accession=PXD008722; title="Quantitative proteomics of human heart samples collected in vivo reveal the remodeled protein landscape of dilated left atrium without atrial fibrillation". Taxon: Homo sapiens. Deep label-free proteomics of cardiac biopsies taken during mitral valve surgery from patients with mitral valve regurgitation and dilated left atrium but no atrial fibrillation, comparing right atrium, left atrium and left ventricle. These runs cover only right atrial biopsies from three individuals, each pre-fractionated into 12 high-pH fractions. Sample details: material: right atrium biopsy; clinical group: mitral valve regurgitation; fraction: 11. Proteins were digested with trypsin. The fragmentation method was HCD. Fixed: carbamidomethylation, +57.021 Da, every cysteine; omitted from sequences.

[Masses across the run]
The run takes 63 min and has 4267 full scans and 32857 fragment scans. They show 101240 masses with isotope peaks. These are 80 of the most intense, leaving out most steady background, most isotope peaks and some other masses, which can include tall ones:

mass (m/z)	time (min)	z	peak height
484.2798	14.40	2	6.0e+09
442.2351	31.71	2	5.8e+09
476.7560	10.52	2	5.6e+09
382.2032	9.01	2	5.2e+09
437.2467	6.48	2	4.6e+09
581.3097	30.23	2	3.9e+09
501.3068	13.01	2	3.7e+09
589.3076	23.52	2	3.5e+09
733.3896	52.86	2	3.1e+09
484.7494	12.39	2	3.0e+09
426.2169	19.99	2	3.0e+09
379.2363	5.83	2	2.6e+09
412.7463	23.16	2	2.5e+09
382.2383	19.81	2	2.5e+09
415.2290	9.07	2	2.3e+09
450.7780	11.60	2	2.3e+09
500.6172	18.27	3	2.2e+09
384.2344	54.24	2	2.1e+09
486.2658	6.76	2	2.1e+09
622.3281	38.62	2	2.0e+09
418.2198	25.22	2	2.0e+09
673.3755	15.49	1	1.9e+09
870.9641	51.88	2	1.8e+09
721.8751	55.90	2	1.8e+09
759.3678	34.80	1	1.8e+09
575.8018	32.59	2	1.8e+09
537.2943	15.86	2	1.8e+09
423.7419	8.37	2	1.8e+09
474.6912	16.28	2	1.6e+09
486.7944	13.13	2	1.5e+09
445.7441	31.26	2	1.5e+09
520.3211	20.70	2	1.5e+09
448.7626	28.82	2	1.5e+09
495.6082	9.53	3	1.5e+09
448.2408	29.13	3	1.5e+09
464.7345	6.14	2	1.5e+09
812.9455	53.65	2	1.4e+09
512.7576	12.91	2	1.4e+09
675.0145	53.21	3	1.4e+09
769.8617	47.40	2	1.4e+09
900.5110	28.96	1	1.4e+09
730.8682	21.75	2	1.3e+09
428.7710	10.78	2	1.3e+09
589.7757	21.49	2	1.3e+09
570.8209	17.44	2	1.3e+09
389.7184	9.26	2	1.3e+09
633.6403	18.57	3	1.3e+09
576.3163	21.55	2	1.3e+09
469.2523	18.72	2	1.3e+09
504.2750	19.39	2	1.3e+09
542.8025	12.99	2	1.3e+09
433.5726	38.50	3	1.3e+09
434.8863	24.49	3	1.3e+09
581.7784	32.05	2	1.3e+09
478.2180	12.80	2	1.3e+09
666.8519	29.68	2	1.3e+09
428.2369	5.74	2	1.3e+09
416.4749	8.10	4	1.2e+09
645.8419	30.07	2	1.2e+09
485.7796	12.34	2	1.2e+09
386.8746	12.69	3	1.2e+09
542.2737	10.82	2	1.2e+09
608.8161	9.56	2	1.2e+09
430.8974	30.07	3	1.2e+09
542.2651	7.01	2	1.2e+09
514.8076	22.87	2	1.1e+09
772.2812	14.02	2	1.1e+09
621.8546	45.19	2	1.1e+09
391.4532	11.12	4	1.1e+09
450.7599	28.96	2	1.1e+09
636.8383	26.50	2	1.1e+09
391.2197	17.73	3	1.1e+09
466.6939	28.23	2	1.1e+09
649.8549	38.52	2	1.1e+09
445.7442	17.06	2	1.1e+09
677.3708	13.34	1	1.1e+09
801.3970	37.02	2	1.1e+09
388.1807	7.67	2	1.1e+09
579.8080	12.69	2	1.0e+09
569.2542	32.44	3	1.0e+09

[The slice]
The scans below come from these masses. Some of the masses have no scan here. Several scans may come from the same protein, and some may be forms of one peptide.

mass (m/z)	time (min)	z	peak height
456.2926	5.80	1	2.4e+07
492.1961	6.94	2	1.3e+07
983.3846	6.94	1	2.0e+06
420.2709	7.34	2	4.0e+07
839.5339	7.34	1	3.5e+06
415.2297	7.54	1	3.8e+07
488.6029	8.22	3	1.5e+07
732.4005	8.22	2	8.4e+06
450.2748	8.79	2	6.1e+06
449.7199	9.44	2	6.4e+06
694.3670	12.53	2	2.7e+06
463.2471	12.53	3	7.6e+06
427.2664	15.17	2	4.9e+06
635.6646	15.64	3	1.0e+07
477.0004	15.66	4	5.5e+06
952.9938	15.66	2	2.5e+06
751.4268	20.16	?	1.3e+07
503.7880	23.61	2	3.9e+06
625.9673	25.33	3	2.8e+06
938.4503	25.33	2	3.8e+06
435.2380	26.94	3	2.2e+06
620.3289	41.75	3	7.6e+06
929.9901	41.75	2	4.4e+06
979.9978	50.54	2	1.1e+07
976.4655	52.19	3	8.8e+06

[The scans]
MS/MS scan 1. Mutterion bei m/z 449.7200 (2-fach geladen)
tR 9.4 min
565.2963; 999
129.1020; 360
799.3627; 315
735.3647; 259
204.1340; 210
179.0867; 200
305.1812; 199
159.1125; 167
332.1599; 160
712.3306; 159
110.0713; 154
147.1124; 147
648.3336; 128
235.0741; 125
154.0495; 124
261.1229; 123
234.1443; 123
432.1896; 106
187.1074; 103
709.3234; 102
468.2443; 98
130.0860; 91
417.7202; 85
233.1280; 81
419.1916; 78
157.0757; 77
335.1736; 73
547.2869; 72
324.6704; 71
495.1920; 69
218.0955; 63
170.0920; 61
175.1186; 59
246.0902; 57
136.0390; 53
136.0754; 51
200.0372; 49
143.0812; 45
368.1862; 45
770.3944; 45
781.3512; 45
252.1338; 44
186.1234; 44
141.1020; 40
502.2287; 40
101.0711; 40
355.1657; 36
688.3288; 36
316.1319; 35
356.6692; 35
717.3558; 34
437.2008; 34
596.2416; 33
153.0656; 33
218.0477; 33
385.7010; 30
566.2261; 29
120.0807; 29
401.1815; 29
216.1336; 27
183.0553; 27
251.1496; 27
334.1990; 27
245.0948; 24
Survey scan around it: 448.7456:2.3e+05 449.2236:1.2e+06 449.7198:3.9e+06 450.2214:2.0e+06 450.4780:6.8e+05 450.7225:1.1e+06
Marked peaks:
  147.1124 y1 +K
  234.1443 y2 +S
  305.1812 y3 +A
  468.2443 y4 +Y
  565.2963 y5 +P
  712.3306 y6 +M(+15.99)
  356.6692 y6^2
  799.3627 y7 +S
  187.1074 b2 +VS
  129.1020 y1-H2O
  130.0860 y1-NH3
  216.1336 y2-H2O
  547.2869 y5-H2O
  648.3336 y6-CH4SO
  324.6704 y6-CH4SO^2
  735.3647 y7-CH4SO
  781.3512 y7-H2O
  316.1319 b3-H2O
  688.3288 b7-CH4SO
  159.1125 a2
  417.7202 precursor-CH4SO^2
  233.1280 internal PY-CO
  235.0741 internal SM(+15.99)
  245.0948 internal M(+15.99)P
  261.1229 internal PY
  332.1599 internal PYA
  419.1916 internal PYAS
  495.1920 internal SM(+15.99)PY
  136.0754 imm. Y
Candidate: VSM(+15.99)PYASK
How sure: 99%
From: von Willebrand factor (VWF, P04275)

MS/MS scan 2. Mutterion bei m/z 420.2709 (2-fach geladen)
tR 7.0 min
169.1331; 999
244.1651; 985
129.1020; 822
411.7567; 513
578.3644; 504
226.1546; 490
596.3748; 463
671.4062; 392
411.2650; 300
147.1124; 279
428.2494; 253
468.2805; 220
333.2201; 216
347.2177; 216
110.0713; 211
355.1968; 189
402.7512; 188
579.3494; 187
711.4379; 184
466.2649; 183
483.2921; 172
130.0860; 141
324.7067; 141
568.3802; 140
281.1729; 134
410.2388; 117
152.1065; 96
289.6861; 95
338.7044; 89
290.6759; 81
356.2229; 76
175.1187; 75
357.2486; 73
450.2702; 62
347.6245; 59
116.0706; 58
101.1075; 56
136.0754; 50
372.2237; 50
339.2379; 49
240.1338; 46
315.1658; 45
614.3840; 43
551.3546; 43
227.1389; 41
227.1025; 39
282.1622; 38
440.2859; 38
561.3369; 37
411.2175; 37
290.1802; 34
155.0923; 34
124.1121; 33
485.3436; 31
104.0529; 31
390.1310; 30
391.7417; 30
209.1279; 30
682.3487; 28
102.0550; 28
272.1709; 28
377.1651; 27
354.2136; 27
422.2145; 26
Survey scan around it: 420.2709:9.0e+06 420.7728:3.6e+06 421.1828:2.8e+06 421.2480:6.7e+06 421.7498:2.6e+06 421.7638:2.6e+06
Marked peaks:
  147.1124 y1 +K
  244.1651 y2 +P
  357.2486 y3 +L
  485.3436 y4 +K
  355.1968 b3 +EKP
  483.2921 b4 +K
  596.3748 b5 +L
  347.2177 b6^2 +P
  129.1020 y1-H2O
  130.0860 y1-NH3
  226.1546 y2-H2O
  227.1389 y2-NH3
  339.2379 y3-H2O
  240.1338 b2-H2O
  466.2649 b4-NH3
  578.3644 b5-H2O
  579.3494 b5-NH3
  289.6861 b5-H2O^2
  290.1802 b5-NH3^2
  338.7044 b6-NH3^2
  102.0550 a1
  568.3802 a5
  411.2650 precursor-H2O^2
  411.7567 precursor-NH3^2
  101.1075 imm. K
Candidate: EKPKLPK
How sure: 90%
From: Solute carrier family 38 member 10 (SLC38A10, Q9HBR0)

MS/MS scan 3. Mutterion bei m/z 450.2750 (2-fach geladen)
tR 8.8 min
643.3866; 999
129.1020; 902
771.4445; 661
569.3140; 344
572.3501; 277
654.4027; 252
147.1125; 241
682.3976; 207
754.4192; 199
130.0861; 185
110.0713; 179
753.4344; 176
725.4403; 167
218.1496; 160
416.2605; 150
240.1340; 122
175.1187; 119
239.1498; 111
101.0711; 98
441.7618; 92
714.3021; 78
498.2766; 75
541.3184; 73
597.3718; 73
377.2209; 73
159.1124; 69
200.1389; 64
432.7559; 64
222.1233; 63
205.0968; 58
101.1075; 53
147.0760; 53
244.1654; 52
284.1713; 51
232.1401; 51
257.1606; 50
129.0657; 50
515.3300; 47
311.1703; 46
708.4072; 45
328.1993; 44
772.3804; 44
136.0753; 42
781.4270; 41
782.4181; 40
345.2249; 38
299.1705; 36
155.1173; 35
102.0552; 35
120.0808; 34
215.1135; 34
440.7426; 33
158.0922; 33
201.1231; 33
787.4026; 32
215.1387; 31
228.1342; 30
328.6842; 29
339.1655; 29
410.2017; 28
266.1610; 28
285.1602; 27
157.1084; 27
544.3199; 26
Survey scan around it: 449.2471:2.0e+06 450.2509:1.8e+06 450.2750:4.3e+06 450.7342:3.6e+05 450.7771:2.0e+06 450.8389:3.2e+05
Marked peaks:
  175.1187 y1 +R
  232.1401 y2 +G
  345.2249 y3 +I
  416.2605 y4 +A
  515.3300 y5 +V
  572.3501 y6 +G
  643.3866 y7 +A
  771.4445 y8 +Q
  257.1606 b2 +KQ
  328.1993 b3 +A
  157.1084 y1-H2O
  158.0922 y1-NH3
  215.1135 y2-NH3
  754.4192 y8-NH3
  239.1498 b2-H2O
  240.1340 b2-NH3
  311.1703 b3-NH3
  708.4072 b8-NH3
  101.1075 a1
  441.7618 precursor-NH3^2
  129.0657 internal AG
  228.1342 internal AGV
  299.1705 internal AGVA
  101.0711 imm. Q
Candidate: KQAGVAIGR
How sure: 99%
From: PHD finger-like domain-containing protein 5A (PHF5A, Q7RTV0)

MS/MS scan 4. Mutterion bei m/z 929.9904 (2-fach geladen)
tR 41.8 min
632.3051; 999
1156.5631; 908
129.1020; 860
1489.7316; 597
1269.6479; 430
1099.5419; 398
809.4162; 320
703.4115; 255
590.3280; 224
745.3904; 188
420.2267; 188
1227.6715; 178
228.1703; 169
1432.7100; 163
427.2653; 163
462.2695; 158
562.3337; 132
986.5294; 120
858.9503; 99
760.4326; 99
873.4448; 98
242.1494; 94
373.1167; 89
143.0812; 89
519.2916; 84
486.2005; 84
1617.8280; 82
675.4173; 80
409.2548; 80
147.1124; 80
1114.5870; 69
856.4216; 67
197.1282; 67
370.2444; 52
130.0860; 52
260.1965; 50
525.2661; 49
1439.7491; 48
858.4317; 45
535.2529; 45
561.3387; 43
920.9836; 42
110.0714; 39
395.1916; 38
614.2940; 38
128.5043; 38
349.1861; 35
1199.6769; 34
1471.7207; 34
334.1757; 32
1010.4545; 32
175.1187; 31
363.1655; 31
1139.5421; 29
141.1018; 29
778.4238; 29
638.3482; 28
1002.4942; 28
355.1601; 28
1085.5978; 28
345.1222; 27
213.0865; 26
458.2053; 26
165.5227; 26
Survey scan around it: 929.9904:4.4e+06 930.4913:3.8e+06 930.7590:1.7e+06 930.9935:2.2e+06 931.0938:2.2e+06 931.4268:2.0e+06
Marked peaks:
  147.1124 y1 +K
  260.1965 y2 +L
  420.2267 y3 +C
  535.2529 y4 +D
  632.3051 y5 +P
  745.3904 y6 +L
  873.4448 y7 +Q
  1002.4942 y8 +E
  1099.5419 y9 +P
  1156.5631 y10 +G
  1269.6479 y11 +L
  1432.7100 y12 +Y
  1489.7316 y13 +G
  1617.8280 y14 +K
  809.4162 y14^2
  858.9503 y15^2 +V
  143.0812 b2 +AA
  242.1494 b3 +V
  370.2444 b4 +K
  427.2653 b5 +G
  590.3280 b6 +Y
  703.4115 b7 +L
  760.4326 b8 +G
  986.5294 b10 +PE
  1114.5870 b11 +Q
  1227.6715 b12 +L
  1439.7491 b14 +PD
  129.1020 y1-H2O
  130.0860 y1-NH3
  614.2940 y5-H2O
  856.4216 y7-NH3
  1139.5421 y10-NH3
  1471.7207 y13-H2O
  409.2548 b5-H2O
  562.3337 a6
  675.4173 a7
  1199.6769 a12
  920.9836 precursor-H2O^2
  213.0865 internal PD
  228.1703 internal VK
  334.1757 internal GYL
  349.1861 internal KGY
  355.1601 internal PEQ
  373.1167 internal PDC
  462.2695 internal KGYL
  486.2005 internal LPDC
Candidate: AAVKGYLGPEQLPDCLK
How sure: 99%
From: Malate dehydrogenase, mitochondrial (MDH2, P40926)

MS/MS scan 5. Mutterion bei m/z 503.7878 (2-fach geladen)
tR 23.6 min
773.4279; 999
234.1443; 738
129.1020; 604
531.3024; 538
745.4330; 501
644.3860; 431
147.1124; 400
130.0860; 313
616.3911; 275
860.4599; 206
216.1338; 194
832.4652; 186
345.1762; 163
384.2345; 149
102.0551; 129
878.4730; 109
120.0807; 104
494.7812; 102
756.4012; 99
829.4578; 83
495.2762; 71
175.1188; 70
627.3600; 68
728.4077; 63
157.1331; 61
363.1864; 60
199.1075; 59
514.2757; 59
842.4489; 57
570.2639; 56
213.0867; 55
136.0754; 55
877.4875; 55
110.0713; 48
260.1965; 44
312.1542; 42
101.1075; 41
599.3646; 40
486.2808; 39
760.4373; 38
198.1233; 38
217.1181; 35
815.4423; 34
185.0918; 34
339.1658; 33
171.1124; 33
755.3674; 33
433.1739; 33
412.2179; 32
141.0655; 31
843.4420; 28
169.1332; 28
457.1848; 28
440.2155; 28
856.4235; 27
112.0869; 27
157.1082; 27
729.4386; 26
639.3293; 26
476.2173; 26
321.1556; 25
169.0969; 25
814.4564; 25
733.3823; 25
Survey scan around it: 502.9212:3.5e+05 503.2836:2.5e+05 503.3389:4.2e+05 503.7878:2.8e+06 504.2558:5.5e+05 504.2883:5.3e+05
Marked peaks:
  147.1124 y1 +K
  234.1443 y2 +S
  363.1864 y3 +E
  384.2345 b3 +RLN
  531.3024 b4 +F
  644.3860 b5 +L
  773.4279 b6 +E
  860.4599 b7 +S
  129.1020 y1-H2O
  130.0860 y1-NH3
  216.1338 y2-H2O
  217.1181 y2-NH3
  345.1762 y3-H2O
  514.2757 b4-NH3
  627.3600 b5-NH3
  756.4012 b6-NH3
  842.4489 b7-H2O
  616.3911 a5
  745.4330 a6
  832.4652 a7
  494.7812 precursor-H2O^2
  495.2762 precursor-NH3^2
  101.1075 imm. K
  102.0551 imm. E
  112.0869 imm. R-NH3
  120.0807 imm. F
Candidate: RLNFLESK
How sure: 99%
From: AMP deaminase 3 (AMPD3, Q01432)

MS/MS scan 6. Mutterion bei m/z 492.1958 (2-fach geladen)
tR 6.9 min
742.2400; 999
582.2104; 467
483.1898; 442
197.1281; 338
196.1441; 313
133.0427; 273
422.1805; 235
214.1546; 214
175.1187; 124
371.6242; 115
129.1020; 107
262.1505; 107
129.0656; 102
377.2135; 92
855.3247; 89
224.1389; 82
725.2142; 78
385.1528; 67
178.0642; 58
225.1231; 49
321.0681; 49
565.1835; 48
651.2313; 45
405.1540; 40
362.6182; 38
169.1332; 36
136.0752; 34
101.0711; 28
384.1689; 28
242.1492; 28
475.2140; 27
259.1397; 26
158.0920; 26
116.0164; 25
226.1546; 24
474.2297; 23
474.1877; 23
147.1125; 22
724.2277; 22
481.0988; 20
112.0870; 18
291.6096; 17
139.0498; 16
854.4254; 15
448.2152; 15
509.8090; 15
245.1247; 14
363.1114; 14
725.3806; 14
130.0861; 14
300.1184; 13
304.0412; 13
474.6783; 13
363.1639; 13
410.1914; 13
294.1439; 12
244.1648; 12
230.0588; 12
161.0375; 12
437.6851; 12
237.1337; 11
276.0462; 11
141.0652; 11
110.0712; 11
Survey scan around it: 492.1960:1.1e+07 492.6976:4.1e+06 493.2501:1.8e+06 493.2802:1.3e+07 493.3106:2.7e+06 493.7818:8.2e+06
Marked peaks:
  175.1187 y1 +R
  262.1505 y2 +S
  422.1805 y3 +C
  582.2104 y4 +C
  291.6096 y4^2
  742.2400 y5 +C
  371.6242 y5^2
  855.3247 y6 +I
  242.1492 b2 +QI
  158.0920 y1-NH3
  245.1247 y2-NH3
  405.1540 y3-NH3
  565.1835 y4-NH3
  724.2277 y5-H2O
  725.2142 y5-NH3
  362.6182 y5-H2O^2
  363.1114 y5-NH3^2
  224.1389 b2-H2O
  225.1231 b2-NH3
  384.1689 b3-H2O
  385.1528 b3-NH3
  101.0711 a1
  214.1546 a2
  483.1898 precursor-H2O^2
  321.0681 internal CC
  481.0988 internal CCC
  112.0870 imm. R-NH3
  133.0427 imm. C(cam)
Candidate: QICCCSR
How sure: 99%
From: Latent-transforming growth factor beta-binding protein 2 (LTBP2, Q14767) (or a close relative)

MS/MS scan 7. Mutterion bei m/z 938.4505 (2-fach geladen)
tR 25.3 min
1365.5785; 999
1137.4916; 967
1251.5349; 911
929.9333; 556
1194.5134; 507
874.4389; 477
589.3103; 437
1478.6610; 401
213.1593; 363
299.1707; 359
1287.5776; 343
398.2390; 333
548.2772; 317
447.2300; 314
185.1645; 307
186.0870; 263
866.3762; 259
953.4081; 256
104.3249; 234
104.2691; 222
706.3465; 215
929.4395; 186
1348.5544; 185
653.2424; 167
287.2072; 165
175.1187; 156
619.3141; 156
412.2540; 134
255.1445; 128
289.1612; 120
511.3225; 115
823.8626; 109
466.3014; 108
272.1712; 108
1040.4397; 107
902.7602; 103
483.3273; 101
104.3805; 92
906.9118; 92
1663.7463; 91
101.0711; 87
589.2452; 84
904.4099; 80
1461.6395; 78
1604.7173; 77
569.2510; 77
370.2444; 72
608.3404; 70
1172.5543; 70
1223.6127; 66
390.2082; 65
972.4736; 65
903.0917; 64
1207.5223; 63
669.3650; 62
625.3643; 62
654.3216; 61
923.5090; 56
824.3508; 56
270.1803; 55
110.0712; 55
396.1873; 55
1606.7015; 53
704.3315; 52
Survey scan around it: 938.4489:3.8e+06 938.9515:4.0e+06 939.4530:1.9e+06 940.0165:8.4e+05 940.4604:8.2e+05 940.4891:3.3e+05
Marked peaks:
  175.1187 y1 +R
  272.1712 y2 +P
  589.3103 y5 +MSV
  704.3315 y6 +D
  904.4099 y8 +AE
  1207.5223 y11 +SSE
  1606.7015 y15
  669.3650 b6
  972.4736 b9 +SSE
  1172.5543 b11 +AE
  1287.5776 b12 +D
  1604.7173 b15 +MSV
  255.1445 y2-NH3
  929.4395 precursor-H2O^2
  929.9333 precursor-NH3^2
  101.0711 imm. Q
Candidate: RLAAQESSEAEDMSVPR
How sure: 90%
From: WASH complex subunit 2C (WASHC2C, Q9Y4E1)

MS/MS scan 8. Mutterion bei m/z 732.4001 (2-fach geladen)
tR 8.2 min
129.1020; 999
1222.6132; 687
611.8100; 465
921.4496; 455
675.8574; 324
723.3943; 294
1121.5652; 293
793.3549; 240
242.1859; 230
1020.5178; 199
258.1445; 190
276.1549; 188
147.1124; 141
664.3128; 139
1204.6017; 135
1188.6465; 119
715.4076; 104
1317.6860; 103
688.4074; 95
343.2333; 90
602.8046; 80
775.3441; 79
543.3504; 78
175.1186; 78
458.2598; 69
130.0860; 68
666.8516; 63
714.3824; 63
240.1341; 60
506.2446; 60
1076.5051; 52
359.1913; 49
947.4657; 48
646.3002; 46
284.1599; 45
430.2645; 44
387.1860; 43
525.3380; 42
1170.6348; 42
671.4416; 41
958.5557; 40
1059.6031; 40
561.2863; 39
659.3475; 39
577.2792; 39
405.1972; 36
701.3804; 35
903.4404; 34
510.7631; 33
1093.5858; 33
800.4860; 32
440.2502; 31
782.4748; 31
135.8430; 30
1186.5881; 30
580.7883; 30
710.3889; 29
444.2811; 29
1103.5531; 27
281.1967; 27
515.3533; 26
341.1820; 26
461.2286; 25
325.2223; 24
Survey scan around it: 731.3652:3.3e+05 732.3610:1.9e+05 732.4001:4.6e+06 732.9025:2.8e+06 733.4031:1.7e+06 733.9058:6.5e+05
Marked peaks:
  147.1124 y1 +K
  276.1549 y2 +E
  405.1972 y3 +E
  506.2446 y4 +T
  577.2792 y5 +A
  664.3128 y6 +S
  793.3549 y7 +E
  921.4496 y8 +K
  461.2286 y8^2
  1020.5178 y9 +V
  510.7631 y9^2
  1121.5652 y10 +T
  561.2863 y10^2
  1222.6132 y11 +T
  611.8100 y11^2
  675.8574 y12^2 +K
  242.1859 b2 +IK
  343.2333 b3 +T
  444.2811 b4 +T
  543.3504 b5 +V
  671.4416 b6 +K
  800.4860 b7 +E
  958.5557 b9 +SA
  1059.6031 b10 +T
  1188.6465 b11 +E
  1317.6860 b12 +E
  659.3475 b12^2
  129.1020 y1-H2O
  130.0860 y1-NH3
  258.1445 y2-H2O
  387.1860 y3-H2O
  646.3002 y6-H2O
  775.3441 y7-H2O
  903.4404 y8-H2O
  1103.5531 y10-H2O
  1204.6017 y11-H2O
  602.8046 y11-H2O^2
  666.8516 y12-H2O^2
  325.2223 b3-H2O
  525.3380 b5-H2O
  782.4748 b7-H2O
  1170.6348 b11-H2O
  515.3533 a5
  723.3943 precursor-H2O^2
  430.2645 internal KTTV
  458.2598 internal TVKE
Candidate: IKTTVKESATEEK
How sure: 99%
From: Dynactin subunit 2 (DCTN2, Q13561)

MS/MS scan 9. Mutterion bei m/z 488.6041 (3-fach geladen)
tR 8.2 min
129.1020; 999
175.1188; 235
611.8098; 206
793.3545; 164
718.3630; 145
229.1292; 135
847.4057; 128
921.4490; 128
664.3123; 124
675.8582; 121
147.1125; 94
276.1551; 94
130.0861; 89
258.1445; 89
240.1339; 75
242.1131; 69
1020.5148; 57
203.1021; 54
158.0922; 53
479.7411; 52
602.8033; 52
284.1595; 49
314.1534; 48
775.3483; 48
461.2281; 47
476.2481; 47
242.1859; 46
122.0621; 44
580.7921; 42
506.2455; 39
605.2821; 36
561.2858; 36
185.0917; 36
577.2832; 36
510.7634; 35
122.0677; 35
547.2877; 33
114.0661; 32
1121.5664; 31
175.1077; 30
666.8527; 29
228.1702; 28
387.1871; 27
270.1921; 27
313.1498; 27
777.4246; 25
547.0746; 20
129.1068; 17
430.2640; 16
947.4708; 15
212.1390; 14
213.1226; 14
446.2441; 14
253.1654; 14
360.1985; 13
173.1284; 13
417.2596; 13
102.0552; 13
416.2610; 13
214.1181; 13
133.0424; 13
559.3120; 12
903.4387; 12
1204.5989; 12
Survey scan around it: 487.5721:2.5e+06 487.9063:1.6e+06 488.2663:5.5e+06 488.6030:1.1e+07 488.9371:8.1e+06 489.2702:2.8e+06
Same neutral mass as scan 8, at another charge and at about the same time. Recurring here: that scan's y8, y8^2, y9, y9^2, y10, y10^2, y11^2 and y12^2.
Marked peaks:
  147.1125 y1 +K
  276.1551 y2 +E
  203.1021 y3^2 +E
  506.2455 y4 +T
  577.2832 y5 +A
  664.3123 y6 +S
  793.3545 y7 +E
  921.4490 y8 +K
  461.2281 y8^2
  1020.5148 y9 +V
  510.7634 y9^2
  1121.5664 y10 +T
  561.2858 y10^2
  611.8098 y11^2 +T
  675.8582 y12^2 +K
  242.1859 b2 +IK
  129.1020 y1-H2O
  130.0861 y1-NH3
  258.1445 y2-H2O
  387.1871 y3-H2O
  775.3483 y7-H2O
  903.4387 y8-H2O
  1204.5989 y11-H2O
  602.8033 y11-H2O^2
  666.8527 y12-H2O^2
  430.2640 internal KTTV
  102.0552 imm. E
Candidate: IKTTVKESATEEK
How sure: 99%
From: Dynactin subunit 2 (DCTN2, Q13561)

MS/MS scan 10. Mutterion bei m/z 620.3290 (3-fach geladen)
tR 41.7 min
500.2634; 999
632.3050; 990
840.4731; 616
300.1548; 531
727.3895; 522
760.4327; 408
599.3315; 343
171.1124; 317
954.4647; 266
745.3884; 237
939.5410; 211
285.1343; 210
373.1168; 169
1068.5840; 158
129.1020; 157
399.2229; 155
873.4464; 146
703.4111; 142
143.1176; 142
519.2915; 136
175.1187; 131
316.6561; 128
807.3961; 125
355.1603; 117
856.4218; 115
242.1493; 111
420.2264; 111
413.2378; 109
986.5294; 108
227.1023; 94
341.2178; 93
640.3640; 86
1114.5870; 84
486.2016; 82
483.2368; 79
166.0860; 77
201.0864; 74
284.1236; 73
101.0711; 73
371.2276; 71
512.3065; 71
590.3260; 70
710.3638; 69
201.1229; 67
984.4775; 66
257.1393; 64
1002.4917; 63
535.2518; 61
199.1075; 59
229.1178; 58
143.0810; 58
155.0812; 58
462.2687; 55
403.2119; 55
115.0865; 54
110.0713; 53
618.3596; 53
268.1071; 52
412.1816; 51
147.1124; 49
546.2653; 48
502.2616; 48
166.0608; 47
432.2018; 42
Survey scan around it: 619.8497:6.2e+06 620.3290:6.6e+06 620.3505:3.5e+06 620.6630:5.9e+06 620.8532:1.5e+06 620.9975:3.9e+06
Same neutral mass as scan 4, in a different charge state and at about the same time. Recurring here: scan 4's b11, y1, y3, y4, y5, y6, y7 and y8.
Marked peaks:
  147.1124 y1 +K
  420.2264 y3 +CL
  535.2518 y4 +D
  632.3050 y5 +P
  316.6561 y5^2
  745.3884 y6 +L
  873.4464 y7 +Q
  1002.4917 y8 +E
  143.0810 b2 +AA
  242.1493 b3 +V
  590.3260 b6 +KGY
  703.4111 b7 +L
  760.4327 b8 +G
  986.5294 b10 +PE
  1114.5870 b11 +Q
  129.1020 y1-H2O
  856.4218 y7-NH3
  984.4775 y8-H2O
  115.0865 a2
  155.0812 internal GP
  199.1075 internal PE-CO
  227.1023 internal PE
  284.1236 internal GPE
  355.1603 internal PEQ
  373.1168 internal PDC
  412.1816 internal GPEQ
  462.2687 internal KGYL
  486.2016 internal LPDC
  101.0711 imm. Q
Candidate: AAVKGYLGPEQLPDCLK
How sure: 99%
From: Malate dehydrogenase, mitochondrial (MDH2, P40926)
Apparently also in the isolation window: VAEVLQVPPMR/2 at m/z 619.85, with b2 171.1124, y1 175.1187, b3 300.1548, b4 399.2229, y3 403.2119, y4 500.2634, b5 512.3065, y5 599.3315, b6 640.3640, y6 727.3895, y7 840.4731, y8 939.5410, y9 1068.5840

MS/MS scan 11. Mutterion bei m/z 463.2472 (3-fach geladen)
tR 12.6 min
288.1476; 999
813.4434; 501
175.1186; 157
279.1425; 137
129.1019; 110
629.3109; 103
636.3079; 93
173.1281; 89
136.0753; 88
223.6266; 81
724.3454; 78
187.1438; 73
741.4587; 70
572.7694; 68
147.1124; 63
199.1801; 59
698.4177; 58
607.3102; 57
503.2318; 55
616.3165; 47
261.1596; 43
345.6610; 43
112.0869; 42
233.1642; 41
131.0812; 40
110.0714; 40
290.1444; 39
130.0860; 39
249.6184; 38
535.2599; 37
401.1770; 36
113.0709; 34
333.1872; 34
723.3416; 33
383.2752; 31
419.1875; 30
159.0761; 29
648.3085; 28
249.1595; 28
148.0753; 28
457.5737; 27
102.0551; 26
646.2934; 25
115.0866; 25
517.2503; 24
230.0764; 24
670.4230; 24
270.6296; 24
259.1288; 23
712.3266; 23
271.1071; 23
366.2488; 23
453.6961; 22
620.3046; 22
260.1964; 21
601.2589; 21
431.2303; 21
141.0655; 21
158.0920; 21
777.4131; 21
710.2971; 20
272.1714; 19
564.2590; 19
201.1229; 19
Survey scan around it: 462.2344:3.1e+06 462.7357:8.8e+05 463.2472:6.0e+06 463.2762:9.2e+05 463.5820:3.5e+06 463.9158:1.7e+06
Marked peaks:
  175.1186 y1 +R
  290.1444 y2 +D
  223.6266 y3^2 +R
  288.1476 y4^2 +E
  345.6610 y5^2 +D
  453.6961 y7^2 +SE
  503.2318 y8^2 +V
  383.2752 b3 +LLR
  698.4177 b6 +VSE
  813.4434 b7 +D
  607.3102 b10^2 +ERD
  158.0920 y1-NH3
  279.1425 y4-H2O^2
  401.1770 y6-H2O^2
  572.7694 y9-NH3^2
  629.3109 y10-NH3^2
  366.2488 b3-NH3
  233.1642 b4-NH3^2
  199.1801 a2
  670.4230 a6
  457.5737 precursor-NH3^3
  102.0551 imm. E
  112.0869 imm. R-NH3
Candidate: LLRVSEDERDR
How sure: 99%
From: Isoform 6 of Tropomyosin alpha-1 chain (TPM1, P09493-6)

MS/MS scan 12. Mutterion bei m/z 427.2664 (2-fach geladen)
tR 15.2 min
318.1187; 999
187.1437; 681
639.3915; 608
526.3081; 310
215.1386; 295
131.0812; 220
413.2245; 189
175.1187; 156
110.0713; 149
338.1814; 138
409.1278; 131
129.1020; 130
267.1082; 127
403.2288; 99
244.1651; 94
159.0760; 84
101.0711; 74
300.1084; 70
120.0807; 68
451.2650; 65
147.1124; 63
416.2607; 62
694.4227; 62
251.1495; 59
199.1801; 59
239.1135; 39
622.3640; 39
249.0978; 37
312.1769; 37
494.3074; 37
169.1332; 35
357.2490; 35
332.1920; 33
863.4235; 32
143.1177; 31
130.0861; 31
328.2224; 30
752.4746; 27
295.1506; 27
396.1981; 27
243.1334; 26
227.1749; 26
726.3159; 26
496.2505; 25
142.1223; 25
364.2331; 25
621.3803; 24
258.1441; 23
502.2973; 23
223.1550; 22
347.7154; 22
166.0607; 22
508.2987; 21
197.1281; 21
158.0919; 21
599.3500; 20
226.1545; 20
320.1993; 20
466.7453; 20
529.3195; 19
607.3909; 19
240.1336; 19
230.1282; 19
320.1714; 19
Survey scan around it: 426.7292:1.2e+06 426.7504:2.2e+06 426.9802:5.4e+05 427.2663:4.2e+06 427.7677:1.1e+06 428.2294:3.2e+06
Marked peaks:
  175.1187 y1 +R
  312.1769 y2 +H
  413.2245 y3 +T
  526.3081 y4 +L
  639.3915 y5 +L
  320.1993 y5^2
  752.4746 y6 +L
  215.1386 b2 +TL
  328.2224 b3 +L
  158.0919 y1-NH3
  295.1506 y2-NH3
  396.1981 y3-NH3
  508.2987 y4-H2O
  621.3803 y5-H2O
  622.3640 y5-NH3
  197.1281 b2-H2O
  187.1437 a2
  199.1801 internal LL-CO
  227.1749 internal LL
  239.1135 internal TH
  110.0713 imm. H
Candidate: TLLLTHR
How sure: 99%
From: 5-taurinomethyluridine-[tRNA] synthase subunit MTO1, mitochondrial (MTO1, Q9Y2Z2)

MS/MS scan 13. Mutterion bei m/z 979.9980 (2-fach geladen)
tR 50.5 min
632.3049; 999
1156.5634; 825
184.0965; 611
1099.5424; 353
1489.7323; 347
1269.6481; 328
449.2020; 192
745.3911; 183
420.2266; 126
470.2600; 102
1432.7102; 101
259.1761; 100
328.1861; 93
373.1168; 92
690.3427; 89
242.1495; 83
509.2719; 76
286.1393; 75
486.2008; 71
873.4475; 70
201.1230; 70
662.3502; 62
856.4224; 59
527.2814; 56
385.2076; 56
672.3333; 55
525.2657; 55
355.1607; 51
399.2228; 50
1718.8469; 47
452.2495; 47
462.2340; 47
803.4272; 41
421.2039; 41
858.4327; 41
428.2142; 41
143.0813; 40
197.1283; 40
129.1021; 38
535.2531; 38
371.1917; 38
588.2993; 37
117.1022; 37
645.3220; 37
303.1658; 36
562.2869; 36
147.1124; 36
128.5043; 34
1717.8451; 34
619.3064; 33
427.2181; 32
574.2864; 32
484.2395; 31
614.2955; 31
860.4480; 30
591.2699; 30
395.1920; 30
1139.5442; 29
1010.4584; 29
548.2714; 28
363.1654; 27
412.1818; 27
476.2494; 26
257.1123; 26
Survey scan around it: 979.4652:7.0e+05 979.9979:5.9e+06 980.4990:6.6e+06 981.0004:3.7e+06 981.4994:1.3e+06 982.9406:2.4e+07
Compared with scan 4, the neutral mass is about 100.02 Da heavier. The peaks in common include scan 4's y5, y6, y7, y9, y10, y11, y12 and y13. Shifted by that mass: scan 4's b4 to 470.2600, b5 to 527.2814, b6 to 690.3427, b7 to 803.4272, b8 to 860.4480.
Marked peaks:
  147.1124 y1 +K
  420.2266 y3 +CL
  535.2531 y4 +D
  632.3049 y5 +P
  745.3911 y6 +L
  873.4475 y7 +Q
  1099.5424 y9 +PE
  1156.5634 y10 +G
  1269.6481 y11 +L
  1432.7102 y12 +Y
  1489.7323 y13 +G
  1717.8451 y14 +K(+100.02)
  143.0813 b2 +AA
  242.1495 b3 +V
  470.2600 b4 +K(+100.02)
  527.2814 b5 +G
  690.3427 b6 +Y
  803.4272 b7 +L
  860.4480 b8 +G
  129.1021 y1-H2O
  614.2955 y5-H2O
  856.4224 y7-NH3
  1139.5442 y10-NH3
  452.2495 b4-H2O
  509.2719 b5-H2O
  672.3333 b6-H2O
  662.3502 a6
  286.1393 internal K(+100.02)G
  328.1861 internal VK(+100.02)
  355.1607 internal PEQ
  371.1917 internal EQL
  373.1168 internal PDC
  385.2076 internal VK(+100.02)G
  399.2228 internal AVK(+100.02)
  412.1818 internal GPEQ
  449.2020 internal K(+100.02)GY
  486.2008 internal LPDC
  548.2714 internal VK(+100.02)GY
  562.2869 internal K(+100.02)GYL
  1718.8469 y14+i
Candidate: AAVK(+100.02)GYLGPEQLPDCLK
How sure: 90%
From: Malate dehydrogenase, mitochondrial (MDH2, P40926)

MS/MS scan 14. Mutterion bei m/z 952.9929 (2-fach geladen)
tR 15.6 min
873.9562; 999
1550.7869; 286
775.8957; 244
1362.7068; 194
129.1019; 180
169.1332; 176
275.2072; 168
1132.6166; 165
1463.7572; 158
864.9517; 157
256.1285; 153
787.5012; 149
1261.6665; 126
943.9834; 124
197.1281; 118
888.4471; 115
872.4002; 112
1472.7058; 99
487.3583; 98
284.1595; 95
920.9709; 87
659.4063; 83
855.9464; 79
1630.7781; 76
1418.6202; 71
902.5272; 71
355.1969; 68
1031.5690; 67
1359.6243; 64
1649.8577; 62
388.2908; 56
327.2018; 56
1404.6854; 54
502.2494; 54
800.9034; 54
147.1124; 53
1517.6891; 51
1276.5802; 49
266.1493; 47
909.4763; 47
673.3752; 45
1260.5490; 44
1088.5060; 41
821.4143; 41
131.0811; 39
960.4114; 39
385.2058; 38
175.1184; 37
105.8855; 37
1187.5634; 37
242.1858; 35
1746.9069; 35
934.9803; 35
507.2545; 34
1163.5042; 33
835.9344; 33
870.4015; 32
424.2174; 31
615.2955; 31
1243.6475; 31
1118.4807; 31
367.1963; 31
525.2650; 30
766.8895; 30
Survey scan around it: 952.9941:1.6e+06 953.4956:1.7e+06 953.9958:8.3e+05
Marked peaks:
  147.1124 y1 +K
  275.2072 y2 +K
  388.2908 y3 +I
  487.3583 y4 +V
  659.4063 y6 +GD
  787.5012 y7 +K
  902.5272 y8 +D
  1031.5690 y9 +E
  1132.6166 y10 +T
  1261.6665 y11 +E
  1362.7068 y12 +T
  1463.7572 y13 +T
  1550.7869 y14 +S
  775.8957 y14^2
  1649.8577 y15 +V
  1746.9069 y16 +P
  873.9562 y16^2
  909.4763 y17^2 +A
  256.1285 b3 +SAP
  355.1969 b4 +V
  1118.4807 b11
  1418.6202 b14 +KGD
  1517.6891 b15 +V
  1630.7781 b16 +I
  129.1019 y1-H2O
  1243.6475 y11-H2O
  766.8895 y14-H2O^2
  864.9517 y16-H2O^2
  424.2174 b5-H2O
  525.2650 b6-H2O
  131.0811 a2
  327.2018 a4
  943.9834 precursor-H2O^2
  169.1332 internal PV-CO
  197.1281 internal PV
  242.1858 internal IK
  266.1493 internal PVS-H2O
  284.1595 internal PVS
  385.2058 internal PVST
  615.2955 internal PVSTTE
Candidate: SAPVSTTETEDKGDVIKK
How sure: 99%
From: Intermembrane lipid transfer protein VPS13A (VPS13A, Q96RL7)

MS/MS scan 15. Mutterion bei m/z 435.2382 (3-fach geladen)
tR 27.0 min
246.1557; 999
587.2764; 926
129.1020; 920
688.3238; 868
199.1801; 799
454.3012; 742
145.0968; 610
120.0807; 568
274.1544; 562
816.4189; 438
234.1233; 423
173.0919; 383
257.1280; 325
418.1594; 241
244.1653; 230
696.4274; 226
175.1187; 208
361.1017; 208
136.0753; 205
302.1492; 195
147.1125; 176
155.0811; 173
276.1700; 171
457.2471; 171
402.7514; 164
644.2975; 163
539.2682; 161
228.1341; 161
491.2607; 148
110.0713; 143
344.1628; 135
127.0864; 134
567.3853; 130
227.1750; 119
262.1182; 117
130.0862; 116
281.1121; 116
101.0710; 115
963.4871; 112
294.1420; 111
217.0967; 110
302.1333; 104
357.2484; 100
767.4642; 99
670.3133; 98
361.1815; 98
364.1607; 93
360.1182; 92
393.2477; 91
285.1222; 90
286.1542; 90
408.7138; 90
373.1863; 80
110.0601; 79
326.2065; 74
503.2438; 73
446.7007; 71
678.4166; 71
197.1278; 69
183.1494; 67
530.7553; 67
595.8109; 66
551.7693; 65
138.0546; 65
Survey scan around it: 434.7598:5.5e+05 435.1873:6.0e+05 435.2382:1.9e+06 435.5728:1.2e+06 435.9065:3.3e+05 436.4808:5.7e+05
Marked peaks:
  175.1187 y1 +R
  246.1557 y2 +A
  361.1815 y3 +D
  587.2764 y5 +PE
  294.1420 y5^2
  688.3238 y6 +T
  816.4189 y7 +K
  408.7138 y7^2
  963.4871 y8 +F
  539.2682 y9^2 +N
  595.8109 y10^2 +I
  227.1750 b2 +II
  670.3133 y6-H2O
  530.7553 y9-NH3^2
  199.1801 a2
  491.2607 internal NFKT
  120.0807 imm. F
Candidate: IINFKTPEDAR
How sure: 99%
From: Intermembrane lipid transfer protein VPS13A (VPS13A, Q96RL7)

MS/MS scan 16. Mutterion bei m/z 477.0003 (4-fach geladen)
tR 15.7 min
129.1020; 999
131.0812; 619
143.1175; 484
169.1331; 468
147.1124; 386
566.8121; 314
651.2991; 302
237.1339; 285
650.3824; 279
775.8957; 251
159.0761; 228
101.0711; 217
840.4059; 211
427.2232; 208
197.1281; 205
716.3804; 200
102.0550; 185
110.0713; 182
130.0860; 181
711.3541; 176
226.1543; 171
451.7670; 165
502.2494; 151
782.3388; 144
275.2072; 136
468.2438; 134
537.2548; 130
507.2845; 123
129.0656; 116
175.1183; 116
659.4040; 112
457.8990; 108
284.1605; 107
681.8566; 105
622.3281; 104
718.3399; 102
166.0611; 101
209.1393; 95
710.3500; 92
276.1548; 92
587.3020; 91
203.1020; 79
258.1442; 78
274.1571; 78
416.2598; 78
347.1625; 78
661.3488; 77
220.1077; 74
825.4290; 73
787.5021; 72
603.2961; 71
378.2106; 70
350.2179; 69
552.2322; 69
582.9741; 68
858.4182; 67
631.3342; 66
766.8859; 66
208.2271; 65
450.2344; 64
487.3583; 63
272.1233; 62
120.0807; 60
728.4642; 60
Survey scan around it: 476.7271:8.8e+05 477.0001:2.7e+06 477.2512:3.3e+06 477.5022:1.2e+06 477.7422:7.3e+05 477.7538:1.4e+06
The same neutral mass as scan 14, in a different charge state and at about the same time. Shared peaks include scan 14's y1, y2, y4, y6, y7 and y14^2.
Marked peaks:
  147.1124 y1 +K
  275.2072 y2 +K
  487.3583 y4 +VI
  659.4040 y6 +GD
  787.5021 y7 +K
  451.7670 y8^2 +D
  566.8121 y10^2 +TE
  378.2106 y10^3
  631.3342 y11^2 +E
  681.8566 y12^2 +T
  775.8957 y14^2 +ST
  825.4290 y15^2 +V
  582.9741 y16^3 +P
  159.0761 b2 +SA
  129.1020 y1-H2O
  130.0860 y1-NH3
  507.2845 y9-H2O^2
  622.3281 y11-H2O^2
  766.8859 y14-H2O^2
  131.0812 a2
  272.1233 internal GDV
  284.1605 internal PVS
  102.0550 imm. E
Candidate: SAPVSTTETEDKGDVIKK
How sure: 99%
From: Intermembrane lipid transfer protein VPS13A (VPS13A, Q96RL7)

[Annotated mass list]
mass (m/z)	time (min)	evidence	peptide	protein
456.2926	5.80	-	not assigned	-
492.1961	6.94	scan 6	QICCCSR	LTBP2 (or a close relative)
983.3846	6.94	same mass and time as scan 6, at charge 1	QICCCSR	LTBP2 (or a close relative)
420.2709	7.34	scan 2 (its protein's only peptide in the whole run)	EKPKLPK	SLC38A10 (rests on one peptide)
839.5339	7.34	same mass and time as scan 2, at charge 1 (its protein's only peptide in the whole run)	EKPKLPK	SLC38A10 (rests on one peptide)
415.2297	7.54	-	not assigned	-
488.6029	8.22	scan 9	IKTTVKESATEEK	DCTN2
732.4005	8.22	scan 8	IKTTVKESATEEK	DCTN2
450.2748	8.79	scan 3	KQAGVAIGR	PHF5A
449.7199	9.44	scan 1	VSM(+15.99)PYASK	VWF
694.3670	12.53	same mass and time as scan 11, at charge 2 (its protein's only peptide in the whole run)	LLRVSEDERDR	TPM1 (rests on one peptide)
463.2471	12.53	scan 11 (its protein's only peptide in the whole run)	LLRVSEDERDR	TPM1 (rests on one peptide)
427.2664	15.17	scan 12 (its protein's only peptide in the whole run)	TLLLTHR	MTO1 (rests on one peptide)
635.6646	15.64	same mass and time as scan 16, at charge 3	SAPVSTTETEDKGDVIKK	VPS13A
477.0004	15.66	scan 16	SAPVSTTETEDKGDVIKK	VPS13A
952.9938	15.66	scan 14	SAPVSTTETEDKGDVIKK	VPS13A
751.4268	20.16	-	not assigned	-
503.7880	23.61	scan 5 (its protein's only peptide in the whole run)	RLNFLESK	AMPD3 (rests on one peptide)
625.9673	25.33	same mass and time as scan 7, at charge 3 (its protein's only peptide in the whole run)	RLAAQESSEAEDMSVPR	WASHC2C (rests on one peptide)
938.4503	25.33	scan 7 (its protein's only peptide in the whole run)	RLAAQESSEAEDMSVPR	WASHC2C (rests on one peptide)
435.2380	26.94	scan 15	IINFKTPEDAR	VPS13A
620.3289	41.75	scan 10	AAVKGYLGPEQLPDCLK	MDH2
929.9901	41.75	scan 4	AAVKGYLGPEQLPDCLK	MDH2
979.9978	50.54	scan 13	AAVK(+100.02)GYLGPEQLPDCLK	MDH2
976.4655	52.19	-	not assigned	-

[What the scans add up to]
- Scans 14, 15 and 16: 2 peptides of Intermembrane lipid transfer protein VPS13A (VPS13A, Q96RL7). These scans cover residues 1021-1038 and 3148-3158 of its 3174 residues.